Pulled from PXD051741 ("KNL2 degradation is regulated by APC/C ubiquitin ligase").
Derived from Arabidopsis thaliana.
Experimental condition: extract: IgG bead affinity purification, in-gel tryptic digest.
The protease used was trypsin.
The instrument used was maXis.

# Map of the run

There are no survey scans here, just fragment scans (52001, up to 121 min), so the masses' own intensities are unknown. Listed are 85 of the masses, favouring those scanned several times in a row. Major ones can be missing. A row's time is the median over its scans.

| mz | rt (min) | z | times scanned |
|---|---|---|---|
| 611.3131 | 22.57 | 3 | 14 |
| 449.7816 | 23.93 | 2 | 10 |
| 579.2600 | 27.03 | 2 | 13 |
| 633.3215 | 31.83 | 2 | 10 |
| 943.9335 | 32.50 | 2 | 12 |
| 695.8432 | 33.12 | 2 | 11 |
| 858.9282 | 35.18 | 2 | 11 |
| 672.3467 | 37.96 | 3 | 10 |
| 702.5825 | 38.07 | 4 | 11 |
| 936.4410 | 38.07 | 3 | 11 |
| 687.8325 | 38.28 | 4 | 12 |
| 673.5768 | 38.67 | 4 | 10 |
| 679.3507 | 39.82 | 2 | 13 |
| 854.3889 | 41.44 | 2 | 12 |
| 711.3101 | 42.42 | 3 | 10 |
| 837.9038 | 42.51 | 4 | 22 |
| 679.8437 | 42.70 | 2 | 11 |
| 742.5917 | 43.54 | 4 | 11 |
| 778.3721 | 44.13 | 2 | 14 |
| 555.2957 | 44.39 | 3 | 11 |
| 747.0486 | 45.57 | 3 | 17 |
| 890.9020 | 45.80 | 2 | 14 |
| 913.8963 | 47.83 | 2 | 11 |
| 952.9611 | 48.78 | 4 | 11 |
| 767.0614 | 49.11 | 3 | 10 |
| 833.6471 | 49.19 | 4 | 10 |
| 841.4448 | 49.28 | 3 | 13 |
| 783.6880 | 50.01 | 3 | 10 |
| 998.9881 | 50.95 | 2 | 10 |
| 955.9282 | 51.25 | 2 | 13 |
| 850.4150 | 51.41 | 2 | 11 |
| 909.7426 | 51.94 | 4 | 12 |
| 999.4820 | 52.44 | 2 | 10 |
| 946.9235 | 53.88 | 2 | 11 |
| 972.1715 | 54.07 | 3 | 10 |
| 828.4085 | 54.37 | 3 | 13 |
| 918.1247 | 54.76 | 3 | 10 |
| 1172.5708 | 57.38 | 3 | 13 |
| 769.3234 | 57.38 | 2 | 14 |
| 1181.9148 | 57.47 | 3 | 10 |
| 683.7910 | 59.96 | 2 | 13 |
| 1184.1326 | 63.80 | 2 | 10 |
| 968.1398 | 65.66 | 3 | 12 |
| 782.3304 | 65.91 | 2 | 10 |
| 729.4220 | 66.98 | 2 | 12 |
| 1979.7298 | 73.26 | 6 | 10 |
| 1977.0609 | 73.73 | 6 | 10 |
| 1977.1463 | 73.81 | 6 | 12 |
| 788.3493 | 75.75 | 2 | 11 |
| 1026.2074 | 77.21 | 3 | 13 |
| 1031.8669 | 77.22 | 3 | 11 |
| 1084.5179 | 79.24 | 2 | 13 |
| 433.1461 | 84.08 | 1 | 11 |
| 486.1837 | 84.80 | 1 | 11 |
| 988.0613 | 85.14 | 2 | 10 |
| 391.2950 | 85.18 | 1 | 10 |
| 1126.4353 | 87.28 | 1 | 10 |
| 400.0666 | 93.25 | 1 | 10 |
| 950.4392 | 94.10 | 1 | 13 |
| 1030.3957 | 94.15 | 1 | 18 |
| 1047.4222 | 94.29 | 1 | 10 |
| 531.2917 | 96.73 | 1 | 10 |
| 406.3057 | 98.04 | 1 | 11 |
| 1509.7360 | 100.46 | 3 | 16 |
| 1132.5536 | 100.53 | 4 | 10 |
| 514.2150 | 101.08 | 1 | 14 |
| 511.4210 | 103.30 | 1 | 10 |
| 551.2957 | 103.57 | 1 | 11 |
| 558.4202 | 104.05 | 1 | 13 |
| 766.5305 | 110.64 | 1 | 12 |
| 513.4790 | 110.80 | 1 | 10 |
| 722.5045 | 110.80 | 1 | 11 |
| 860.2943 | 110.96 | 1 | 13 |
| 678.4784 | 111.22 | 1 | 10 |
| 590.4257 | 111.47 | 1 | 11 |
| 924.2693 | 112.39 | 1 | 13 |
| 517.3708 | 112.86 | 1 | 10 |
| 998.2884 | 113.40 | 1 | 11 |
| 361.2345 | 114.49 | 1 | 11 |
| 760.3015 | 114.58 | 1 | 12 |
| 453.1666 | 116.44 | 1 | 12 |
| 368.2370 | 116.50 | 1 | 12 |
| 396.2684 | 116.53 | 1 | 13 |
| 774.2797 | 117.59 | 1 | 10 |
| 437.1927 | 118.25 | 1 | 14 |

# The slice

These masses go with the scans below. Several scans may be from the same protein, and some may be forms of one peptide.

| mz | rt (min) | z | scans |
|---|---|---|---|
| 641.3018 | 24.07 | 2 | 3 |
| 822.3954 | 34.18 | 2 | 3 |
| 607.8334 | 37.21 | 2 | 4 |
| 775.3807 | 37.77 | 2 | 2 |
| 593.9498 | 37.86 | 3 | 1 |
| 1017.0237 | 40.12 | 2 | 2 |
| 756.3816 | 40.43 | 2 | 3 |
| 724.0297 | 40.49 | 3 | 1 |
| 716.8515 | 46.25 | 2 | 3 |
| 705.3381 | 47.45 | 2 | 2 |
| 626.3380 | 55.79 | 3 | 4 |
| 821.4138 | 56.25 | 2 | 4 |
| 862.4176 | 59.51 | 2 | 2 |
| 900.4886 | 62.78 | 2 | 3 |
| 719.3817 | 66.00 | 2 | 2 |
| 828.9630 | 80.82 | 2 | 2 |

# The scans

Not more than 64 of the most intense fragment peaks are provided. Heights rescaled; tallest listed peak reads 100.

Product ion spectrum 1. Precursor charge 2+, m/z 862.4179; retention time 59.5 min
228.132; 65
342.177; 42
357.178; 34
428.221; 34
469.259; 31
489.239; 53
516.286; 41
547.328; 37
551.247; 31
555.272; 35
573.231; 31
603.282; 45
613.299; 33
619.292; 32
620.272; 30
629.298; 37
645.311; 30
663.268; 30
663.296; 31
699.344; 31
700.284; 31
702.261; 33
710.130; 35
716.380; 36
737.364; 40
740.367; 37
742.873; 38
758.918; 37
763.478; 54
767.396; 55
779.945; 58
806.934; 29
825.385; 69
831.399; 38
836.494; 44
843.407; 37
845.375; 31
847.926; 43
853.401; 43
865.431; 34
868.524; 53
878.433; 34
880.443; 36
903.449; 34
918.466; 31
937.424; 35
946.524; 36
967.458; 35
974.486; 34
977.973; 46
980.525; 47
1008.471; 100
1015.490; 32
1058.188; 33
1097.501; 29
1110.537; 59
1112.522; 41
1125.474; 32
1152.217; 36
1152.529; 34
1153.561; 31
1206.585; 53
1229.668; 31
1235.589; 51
Peptide call: NLNFNIADAFGVDGEK - 0.90
From: Calcium-dependent protein kinase 11 (CPK11, Q39016)
Ion assignments:
1008.471: y10
228.132: b2
489.239: b4
1235.589: y12
603.282: b5
853.401: precursor-18^2
342.177: b3
716.380: b6
937.424: y9
699.344: b6-17

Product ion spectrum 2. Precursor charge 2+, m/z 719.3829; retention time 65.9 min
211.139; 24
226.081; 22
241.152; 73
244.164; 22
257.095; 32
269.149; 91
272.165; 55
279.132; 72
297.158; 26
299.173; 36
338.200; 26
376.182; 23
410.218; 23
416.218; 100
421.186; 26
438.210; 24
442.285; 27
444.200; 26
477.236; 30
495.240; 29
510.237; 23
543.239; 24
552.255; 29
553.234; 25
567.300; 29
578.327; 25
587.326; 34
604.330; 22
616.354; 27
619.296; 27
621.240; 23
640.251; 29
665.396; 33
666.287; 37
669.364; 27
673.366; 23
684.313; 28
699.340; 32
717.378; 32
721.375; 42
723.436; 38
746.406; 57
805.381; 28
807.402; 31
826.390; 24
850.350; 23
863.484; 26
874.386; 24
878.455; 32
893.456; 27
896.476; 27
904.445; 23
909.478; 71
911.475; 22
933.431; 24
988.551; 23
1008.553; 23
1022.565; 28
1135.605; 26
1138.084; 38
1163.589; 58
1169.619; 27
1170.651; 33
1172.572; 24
Peptide call: [Delta:H(2)C(2)]-LEFLYDSGLAVGK - 0.35
From: At2g44200/F6E13.34 (At2g44200, O64855), if the peptide is right
Ion assignments:
416.218: b3
269.149: b2
241.152: a2
909.478: y9
746.406: y8
807.402: b6
1022.565: y10
1169.619: y11
933.431: b8-18

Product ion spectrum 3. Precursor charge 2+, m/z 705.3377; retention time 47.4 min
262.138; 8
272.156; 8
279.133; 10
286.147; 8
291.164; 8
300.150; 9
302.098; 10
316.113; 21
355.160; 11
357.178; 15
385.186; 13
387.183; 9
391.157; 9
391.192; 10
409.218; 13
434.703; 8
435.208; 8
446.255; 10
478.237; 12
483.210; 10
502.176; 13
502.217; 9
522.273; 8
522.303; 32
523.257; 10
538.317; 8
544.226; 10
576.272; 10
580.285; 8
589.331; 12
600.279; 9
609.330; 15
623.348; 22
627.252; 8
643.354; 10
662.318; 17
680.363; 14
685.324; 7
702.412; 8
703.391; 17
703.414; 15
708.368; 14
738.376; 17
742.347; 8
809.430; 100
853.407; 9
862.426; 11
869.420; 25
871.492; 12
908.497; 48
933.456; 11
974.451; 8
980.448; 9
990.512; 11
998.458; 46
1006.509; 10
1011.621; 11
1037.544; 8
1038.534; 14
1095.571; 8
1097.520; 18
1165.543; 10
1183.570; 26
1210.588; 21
Peptide call: AEDGEVWTFTVR - 0.99
From: Plastidial pyruvate kinase 1, chloroplastic (PKP1, Q9LIK0)
Ion assignments:
809.430: y6
908.497: y7
522.303: y4
623.348: y5
316.113: b3
502.176: b5
302.098: internal EDG
1037.544: y8

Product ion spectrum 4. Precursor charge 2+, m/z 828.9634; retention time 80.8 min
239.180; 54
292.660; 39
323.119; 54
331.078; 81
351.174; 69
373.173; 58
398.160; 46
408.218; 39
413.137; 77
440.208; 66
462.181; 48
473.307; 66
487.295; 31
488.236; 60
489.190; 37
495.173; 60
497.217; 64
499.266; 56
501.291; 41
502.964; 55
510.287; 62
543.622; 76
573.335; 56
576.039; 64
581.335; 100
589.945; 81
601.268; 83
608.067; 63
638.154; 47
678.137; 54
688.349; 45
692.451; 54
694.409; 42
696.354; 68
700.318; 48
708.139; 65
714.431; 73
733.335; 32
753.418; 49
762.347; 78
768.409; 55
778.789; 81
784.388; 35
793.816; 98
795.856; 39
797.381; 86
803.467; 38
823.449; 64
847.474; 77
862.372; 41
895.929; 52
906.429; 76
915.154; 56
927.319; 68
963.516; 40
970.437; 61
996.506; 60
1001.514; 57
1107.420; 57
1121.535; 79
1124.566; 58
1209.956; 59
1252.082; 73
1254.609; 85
Peptide call: [Delta:H(2)C(2)]-AGELIALDFIDNVIK - 0.25
From: Phosphoethanolamine N-methyltransferase 1 (NMT1, Q9FR44), if the peptide is right
Ion assignments:
581.335: b6
473.307: y4
510.287: b5
694.409: b7
963.516: y8

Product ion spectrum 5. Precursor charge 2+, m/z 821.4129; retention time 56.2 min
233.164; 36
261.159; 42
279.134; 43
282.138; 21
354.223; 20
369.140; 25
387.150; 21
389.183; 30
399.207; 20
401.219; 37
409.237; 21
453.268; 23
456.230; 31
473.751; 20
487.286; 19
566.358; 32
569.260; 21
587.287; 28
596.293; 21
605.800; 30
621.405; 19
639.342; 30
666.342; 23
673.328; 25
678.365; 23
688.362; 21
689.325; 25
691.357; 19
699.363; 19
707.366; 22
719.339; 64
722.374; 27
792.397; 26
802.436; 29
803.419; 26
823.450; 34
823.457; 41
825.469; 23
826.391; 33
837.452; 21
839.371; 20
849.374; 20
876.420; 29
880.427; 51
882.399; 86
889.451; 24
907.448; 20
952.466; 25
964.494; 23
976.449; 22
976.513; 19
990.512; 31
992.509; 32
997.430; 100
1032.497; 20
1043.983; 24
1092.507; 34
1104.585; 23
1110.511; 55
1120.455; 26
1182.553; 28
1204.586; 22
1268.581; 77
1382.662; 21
Peptide call: FLLSALDYPC[Carbamidomethyl]DSIK - 0.90
From: Kinetochore protein NDC80 homolog (NDC80, Q9M1G5)
Ion assignments:
997.430: y8
882.399: y7
1268.581: y11
719.339: y6
1110.511: y9
261.159: b2
233.164: a2
1092.507: y9-18

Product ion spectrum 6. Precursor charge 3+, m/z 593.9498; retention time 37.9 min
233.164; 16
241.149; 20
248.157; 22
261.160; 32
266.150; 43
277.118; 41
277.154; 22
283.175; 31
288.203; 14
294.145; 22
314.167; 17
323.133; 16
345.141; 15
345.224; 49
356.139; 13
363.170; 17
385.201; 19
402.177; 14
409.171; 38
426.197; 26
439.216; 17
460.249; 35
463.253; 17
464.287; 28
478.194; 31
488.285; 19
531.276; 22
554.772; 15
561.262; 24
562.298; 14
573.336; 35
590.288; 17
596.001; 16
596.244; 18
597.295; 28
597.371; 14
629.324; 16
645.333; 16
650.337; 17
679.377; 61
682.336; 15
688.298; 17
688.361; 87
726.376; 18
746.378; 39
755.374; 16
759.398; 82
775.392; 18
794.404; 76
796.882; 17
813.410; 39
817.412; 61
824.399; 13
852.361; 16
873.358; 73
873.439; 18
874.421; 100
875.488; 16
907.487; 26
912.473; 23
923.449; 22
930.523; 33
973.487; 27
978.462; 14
Peptide call: GEDDKVNDLDSQFLGK - 0.90
From: Kinetochore protein NDC80 homolog (NDC80, Q9M1G5)
Ion assignments:
794.404: y7
873.358: b8
679.377: y6
464.287: y4
907.487: y8

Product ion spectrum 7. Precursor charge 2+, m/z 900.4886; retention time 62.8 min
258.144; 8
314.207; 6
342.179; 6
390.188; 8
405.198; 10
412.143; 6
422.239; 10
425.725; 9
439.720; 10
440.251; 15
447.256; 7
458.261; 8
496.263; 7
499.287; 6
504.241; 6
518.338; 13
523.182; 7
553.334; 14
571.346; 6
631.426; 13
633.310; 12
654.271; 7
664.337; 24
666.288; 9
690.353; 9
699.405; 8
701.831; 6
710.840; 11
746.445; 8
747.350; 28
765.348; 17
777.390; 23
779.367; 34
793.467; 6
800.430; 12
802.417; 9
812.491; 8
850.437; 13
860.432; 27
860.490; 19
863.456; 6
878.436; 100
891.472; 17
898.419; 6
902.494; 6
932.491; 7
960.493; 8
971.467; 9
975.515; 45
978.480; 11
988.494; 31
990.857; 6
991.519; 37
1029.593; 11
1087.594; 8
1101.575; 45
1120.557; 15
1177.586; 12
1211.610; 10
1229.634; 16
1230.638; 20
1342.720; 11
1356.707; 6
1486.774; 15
Peptide call: SLLGSIQLQINDLEEK - 0.99
From: Kinetochore protein NDC80 homolog (NDC80, Q9M1G5)
Ion assignments:
1101.575: y9
988.494: y8
747.350: y6
860.432: y7
1230.638: y10 isotope
1229.634: y10
440.251: b5-18
1486.774: y13
553.334: b6-18
800.430: y14^2
633.310: y5
1342.720: y11
405.198: y3
1211.610: y10-18
971.467: y8-17
258.144: y2-18
812.491: b8
458.261: b5
699.405: b7
314.207: b3
571.346: b6

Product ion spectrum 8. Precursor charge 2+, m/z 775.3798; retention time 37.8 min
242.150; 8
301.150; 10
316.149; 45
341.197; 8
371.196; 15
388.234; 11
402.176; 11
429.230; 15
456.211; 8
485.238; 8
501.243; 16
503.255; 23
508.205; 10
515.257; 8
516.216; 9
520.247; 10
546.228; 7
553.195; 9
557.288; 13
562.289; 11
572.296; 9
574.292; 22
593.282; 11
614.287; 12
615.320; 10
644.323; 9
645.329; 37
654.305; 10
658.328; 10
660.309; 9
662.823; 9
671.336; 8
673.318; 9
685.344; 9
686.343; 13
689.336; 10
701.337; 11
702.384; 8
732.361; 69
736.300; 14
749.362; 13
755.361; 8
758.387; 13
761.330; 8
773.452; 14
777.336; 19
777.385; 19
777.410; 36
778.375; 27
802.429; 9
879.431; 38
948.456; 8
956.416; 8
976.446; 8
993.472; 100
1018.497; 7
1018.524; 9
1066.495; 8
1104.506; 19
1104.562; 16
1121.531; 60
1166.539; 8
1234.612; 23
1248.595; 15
Peptide call: SVELQNFSAADVNR - 0.99
From: Kinetochore protein NDC80 homolog (NDC80, Q9M1G5)
Ion assignments:
993.472: y9
732.361: y7
1121.531: y10
316.149: b3
879.431: y8
645.329: y6
1234.612: y11
503.255: y4
574.292: y5
1104.506: y10-17
429.230: b4
557.288: b5
654.305: b6-17
485.238: internal ELQN
671.336: b6
976.446: y9-17
242.150: internal LQ

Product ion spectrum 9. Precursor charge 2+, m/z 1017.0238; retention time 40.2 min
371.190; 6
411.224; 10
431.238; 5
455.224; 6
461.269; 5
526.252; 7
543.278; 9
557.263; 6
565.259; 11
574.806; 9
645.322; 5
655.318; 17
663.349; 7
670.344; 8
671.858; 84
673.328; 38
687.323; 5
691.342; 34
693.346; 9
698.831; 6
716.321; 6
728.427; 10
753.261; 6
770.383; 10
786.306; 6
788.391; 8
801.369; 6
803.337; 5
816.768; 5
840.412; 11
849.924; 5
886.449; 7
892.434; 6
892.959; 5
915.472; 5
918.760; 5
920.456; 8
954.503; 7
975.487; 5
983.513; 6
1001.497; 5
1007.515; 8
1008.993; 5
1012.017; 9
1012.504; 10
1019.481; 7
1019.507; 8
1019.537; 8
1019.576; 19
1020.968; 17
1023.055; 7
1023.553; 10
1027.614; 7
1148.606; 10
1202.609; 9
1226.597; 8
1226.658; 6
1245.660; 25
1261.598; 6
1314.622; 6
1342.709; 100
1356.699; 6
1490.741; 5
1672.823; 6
Peptide call: TTVGFGGAPPPPPPSIEQQR - 0.90
From: Kinetochore protein NDC80 homolog (NDC80, Q9M1G5)
Ion assignments:
1342.709: y12
671.858: y12^2
673.328: b8-18
691.342: b8
1245.660: y11
840.412: y7-17
1148.606: y10
770.383: b9-18
574.806: y10^2
788.391: b9
954.503: y8
663.349: y12-17^2
371.190: internal IEQ
431.238: y3

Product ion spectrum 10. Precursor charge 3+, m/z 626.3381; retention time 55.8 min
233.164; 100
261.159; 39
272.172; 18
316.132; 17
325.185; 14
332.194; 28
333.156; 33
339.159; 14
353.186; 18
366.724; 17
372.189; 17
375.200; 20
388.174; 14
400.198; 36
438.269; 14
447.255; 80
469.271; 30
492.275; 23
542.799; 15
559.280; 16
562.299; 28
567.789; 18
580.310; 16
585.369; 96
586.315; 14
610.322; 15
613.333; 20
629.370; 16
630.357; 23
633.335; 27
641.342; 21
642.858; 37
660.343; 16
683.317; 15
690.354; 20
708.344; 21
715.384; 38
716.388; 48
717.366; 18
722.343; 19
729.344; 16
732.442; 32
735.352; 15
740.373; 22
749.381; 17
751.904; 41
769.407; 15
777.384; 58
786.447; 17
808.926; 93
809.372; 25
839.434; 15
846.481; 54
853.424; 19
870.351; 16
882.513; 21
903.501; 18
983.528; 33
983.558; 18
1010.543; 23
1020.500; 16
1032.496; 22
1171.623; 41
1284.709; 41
Peptide call: FINAFLSTHNFPISIR - 0.99
From: Kinetochore protein NDC80 homolog (NDC80, Q9M1G5)
Ion assignments:
233.164: a2
585.369: y5
808.926: y14^2
846.481: y7
716.388: y12^2
1284.709: y11
751.904: b13^2
1171.623: y10
261.159: b2
642.858: y11^2
333.156: internal NAF
983.528: y8
732.442: y6
332.194: internal AFL
492.275: y8^2
375.200: b3
366.724: y6^2
542.799: y9^2
586.315: y10^2

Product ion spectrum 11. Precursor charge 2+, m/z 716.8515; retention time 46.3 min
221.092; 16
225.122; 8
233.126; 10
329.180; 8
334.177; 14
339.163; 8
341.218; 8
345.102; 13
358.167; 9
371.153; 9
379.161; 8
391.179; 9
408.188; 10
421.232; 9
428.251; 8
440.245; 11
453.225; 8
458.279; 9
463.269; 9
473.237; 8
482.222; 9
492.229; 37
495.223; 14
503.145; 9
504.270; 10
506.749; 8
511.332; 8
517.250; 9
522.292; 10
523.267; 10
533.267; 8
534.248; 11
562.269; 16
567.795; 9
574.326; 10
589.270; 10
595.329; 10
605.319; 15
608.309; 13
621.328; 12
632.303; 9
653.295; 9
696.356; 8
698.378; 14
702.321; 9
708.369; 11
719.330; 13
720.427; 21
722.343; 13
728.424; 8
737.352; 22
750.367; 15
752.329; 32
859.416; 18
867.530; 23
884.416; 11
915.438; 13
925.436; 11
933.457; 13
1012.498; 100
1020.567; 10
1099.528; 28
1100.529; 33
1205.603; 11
Peptide call: GYISPYFITDEK - 0.99
From: Chaperonin CPN60-like 2, mitochondrial (At3g13860, Q93ZM7)
Ion assignments:
1012.498: y8
492.229: y4
1100.529: y9 isotope
1099.528: y9
737.352: internal PYFITD
221.092: b2
605.319: y5
334.177: b3
495.223: internal SPYF
915.438: y7
408.188: internal PYF
391.179: y3
506.749: y8^2

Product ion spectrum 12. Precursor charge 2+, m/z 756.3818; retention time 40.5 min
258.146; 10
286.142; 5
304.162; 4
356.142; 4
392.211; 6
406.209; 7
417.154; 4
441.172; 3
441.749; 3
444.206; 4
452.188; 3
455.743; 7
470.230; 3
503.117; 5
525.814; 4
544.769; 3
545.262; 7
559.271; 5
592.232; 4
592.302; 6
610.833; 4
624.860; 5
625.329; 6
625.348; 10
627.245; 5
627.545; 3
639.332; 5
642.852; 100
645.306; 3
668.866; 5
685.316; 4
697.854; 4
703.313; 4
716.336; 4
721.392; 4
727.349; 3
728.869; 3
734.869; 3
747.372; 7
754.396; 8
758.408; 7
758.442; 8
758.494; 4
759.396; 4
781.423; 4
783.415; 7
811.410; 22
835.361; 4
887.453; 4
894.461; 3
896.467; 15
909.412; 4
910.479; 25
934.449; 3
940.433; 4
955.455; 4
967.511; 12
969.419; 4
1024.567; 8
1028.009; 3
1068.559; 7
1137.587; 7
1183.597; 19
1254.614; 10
Peptide call: TGVADTASAVSEIYK - 0.99
From: Kinetochore protein NDC80 homolog (NDC80, Q9M1G5)
Ion assignments:
1183.597: y11
896.467: y8
967.511: y9
1254.614: y12
258.146: b3
1068.559: y10
545.262: b6
747.372: precursor-18^2
592.302: y11^2
639.332: y5
286.142: internal VAD
703.313: b8
444.206: b5
685.316: b8-18

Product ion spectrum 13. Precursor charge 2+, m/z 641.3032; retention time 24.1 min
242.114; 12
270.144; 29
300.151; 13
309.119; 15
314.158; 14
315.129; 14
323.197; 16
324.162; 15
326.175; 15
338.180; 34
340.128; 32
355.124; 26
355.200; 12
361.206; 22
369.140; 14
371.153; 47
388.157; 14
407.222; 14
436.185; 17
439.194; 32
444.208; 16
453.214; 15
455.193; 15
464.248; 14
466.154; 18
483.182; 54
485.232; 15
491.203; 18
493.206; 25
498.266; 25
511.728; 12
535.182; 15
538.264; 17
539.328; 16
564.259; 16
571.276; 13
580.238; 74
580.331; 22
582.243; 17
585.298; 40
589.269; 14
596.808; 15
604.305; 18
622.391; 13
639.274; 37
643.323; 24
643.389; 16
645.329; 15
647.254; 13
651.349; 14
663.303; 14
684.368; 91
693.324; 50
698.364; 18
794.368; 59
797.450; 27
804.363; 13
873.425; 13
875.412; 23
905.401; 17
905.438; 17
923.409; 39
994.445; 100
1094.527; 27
Peptide call: TSVAETISGC[Carbamidomethyl]EK - 0.99
From: Kinetochore protein NDC80 homolog (NDC80, Q9M1G5)
Ion assignments:
994.445: y9
580.238: y5
794.368: y7
693.324: y6
923.409: y8
270.144: b3-18
493.206: y4
436.185: y3
905.401: y8-18
571.276: b6-18

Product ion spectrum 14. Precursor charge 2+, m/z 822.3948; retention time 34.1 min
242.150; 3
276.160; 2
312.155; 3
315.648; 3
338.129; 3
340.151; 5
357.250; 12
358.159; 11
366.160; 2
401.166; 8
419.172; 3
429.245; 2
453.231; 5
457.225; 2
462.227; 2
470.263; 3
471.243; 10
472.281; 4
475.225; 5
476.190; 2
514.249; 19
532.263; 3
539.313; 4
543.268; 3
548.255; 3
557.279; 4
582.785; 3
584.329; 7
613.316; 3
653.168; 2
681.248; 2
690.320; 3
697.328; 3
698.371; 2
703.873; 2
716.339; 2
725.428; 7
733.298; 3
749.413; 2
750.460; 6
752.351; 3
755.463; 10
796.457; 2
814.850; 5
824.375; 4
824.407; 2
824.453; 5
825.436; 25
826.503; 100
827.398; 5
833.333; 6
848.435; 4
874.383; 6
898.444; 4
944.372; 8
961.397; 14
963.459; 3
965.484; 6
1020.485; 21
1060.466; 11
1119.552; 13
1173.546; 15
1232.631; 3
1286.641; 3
Peptide call: EVEILVQQDDGGGER - 0.90
From: ABC transporter F family member 1 (ABCF1, Q9FJH6)
Ion assignments:
1173.546: y11
961.397: y9
1060.466: y10
358.159: b3
471.243: b4
944.372: y9-17
584.329: b5
833.333: y8
453.231: b4-18
475.225: y5
340.151: b3-18
1286.641: y12

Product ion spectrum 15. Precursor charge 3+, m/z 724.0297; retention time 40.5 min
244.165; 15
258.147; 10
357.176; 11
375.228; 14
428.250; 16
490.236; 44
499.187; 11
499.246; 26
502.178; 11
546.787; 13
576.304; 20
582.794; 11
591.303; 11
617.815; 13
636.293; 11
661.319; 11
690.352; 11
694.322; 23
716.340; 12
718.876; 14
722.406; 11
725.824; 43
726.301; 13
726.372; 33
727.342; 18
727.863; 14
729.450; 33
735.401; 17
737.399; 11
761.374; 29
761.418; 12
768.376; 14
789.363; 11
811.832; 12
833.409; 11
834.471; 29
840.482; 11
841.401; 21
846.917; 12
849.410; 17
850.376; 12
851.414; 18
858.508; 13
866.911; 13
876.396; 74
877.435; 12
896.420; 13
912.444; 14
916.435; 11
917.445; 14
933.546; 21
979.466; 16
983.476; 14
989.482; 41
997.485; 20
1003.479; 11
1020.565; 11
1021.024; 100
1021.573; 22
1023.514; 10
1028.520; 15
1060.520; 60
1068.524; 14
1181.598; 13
Peptide call: NQFHQIQTLAIDC[Carbamidomethyl]NQALR - 0.90
From: Kinetochore protein NDC80 homolog (NDC80, Q9M1G5)
Ion assignments:
876.396: y7
1060.520: y9
490.236: b8-18^2
989.482: y8
761.374: y6
499.246: b8^2
997.485: b8
979.466: b8-18
1028.520: y17^2
768.376: b6
1181.598: b10
896.420: b7
546.787: b9-18^2
591.303: b10^2
582.794: b10-17^2

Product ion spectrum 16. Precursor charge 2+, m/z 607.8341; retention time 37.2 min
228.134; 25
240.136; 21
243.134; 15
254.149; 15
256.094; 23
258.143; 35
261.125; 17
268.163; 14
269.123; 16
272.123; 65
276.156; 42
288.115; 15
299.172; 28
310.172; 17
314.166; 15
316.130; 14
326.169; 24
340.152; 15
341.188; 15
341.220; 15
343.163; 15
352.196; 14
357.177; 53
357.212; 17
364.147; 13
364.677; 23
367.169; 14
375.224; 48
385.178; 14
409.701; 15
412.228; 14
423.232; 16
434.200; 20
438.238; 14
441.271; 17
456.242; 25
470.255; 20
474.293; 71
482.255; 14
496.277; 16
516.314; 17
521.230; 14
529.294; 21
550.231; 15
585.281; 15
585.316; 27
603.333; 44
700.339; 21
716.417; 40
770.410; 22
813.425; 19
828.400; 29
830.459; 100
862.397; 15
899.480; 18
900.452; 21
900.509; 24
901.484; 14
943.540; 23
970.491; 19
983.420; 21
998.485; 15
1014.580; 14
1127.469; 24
Peptide call: AEALNLEVVEK - 0.99
From: Kinetochore protein NDC80 homolog (NDC80, Q9M1G5)
Ion assignments:
830.459: y7
474.293: y4
272.123: b3
357.177: internal NLE
375.224: y3
603.333: y5
276.156: y2
716.417: y6
258.143: y2-18
299.172: internal ALN
456.242: internal NLEV
943.540: y8
357.212: y3-18
441.271: internal LEVV
341.220: internal LNL
1014.580: y9

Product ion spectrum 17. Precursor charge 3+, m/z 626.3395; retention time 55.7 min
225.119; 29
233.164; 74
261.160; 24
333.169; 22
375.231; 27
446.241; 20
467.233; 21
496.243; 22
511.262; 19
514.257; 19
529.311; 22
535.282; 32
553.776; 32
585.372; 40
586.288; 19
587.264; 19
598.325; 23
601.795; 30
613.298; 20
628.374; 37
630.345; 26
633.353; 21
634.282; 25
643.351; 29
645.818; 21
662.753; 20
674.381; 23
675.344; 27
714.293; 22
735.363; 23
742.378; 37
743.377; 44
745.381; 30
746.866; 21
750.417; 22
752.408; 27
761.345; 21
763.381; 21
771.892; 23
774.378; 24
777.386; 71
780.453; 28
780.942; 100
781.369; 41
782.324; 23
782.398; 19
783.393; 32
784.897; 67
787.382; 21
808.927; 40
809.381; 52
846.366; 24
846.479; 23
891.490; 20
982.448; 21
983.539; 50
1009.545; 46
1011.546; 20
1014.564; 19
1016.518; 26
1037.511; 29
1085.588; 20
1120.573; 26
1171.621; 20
Same precursor as scan 10 and at about the same time. The peaks in common include scan 10's b2, y5, y7, y8, y10 and y14^2.
Peptide call: FINAFLSTHNFPISIR - 0.90
From: Kinetochore protein NDC80 homolog (NDC80, Q9M1G5)
Ion assignments:
233.164: a2
983.539: y8
743.377: b13-17^2
585.372: y5
808.927: y14^2
375.231: y3
261.160: b2
846.479: y7
1171.621: y10
446.241: b4

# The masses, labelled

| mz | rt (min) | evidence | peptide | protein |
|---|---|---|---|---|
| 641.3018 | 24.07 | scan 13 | TSVAETISGC[Carbamidomethyl]EK | NDC80 |
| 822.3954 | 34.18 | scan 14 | EVEILVQQDDGGGER | ABCF1 |
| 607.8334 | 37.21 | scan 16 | AEALNLEVVEK | NDC80 |
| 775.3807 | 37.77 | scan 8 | SVELQNFSAADVNR | NDC80 |
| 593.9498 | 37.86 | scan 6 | GEDDKVNDLDSQFLGK | NDC80 |
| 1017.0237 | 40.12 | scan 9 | TTVGFGGAPPPPPPSIEQQR | NDC80 |
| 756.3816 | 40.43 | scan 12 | TGVADTASAVSEIYK | NDC80 |
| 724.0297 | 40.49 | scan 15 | NQFHQIQTLAIDC[Carbamidomethyl]NQALR | NDC80 |
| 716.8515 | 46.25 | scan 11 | GYISPYFITDEK | At3g13860 |
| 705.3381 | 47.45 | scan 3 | AEDGEVWTFTVR | PKP1 |
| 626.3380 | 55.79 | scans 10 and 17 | FINAFLSTHNFPISIR | NDC80 |
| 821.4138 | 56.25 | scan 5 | FLLSALDYPC[Carbamidomethyl]DSIK | NDC80 |
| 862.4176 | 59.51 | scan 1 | NLNFNIADAFGVDGEK | CPK11 |
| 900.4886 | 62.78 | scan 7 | SLLGSIQLQINDLEEK | NDC80 |
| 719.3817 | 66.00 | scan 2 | [Delta:H(2)C(2)]-LEFLYDSGLAVGK (only a guess) | At2g44200/F6E13.34 (O64855), if the peptide is right |
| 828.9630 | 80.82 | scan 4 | [Delta:H(2)C(2)]-AGELIALDFIDNVIK (only a guess) | NMT1, if the peptide is right |

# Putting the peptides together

- Scans 5, 6, 7, 8, 9, 10, 12, 13, 15, 16 and 17: 10 peptides of Kinetochore protein NDC80 homolog (NDC80, Q9M1G5). These scans cover residues 11-30, 67-82, 98-111, 190-205, 211-222, 303-316, 351-368, 438-453, 481-491 and 545-559 of its 568 residues.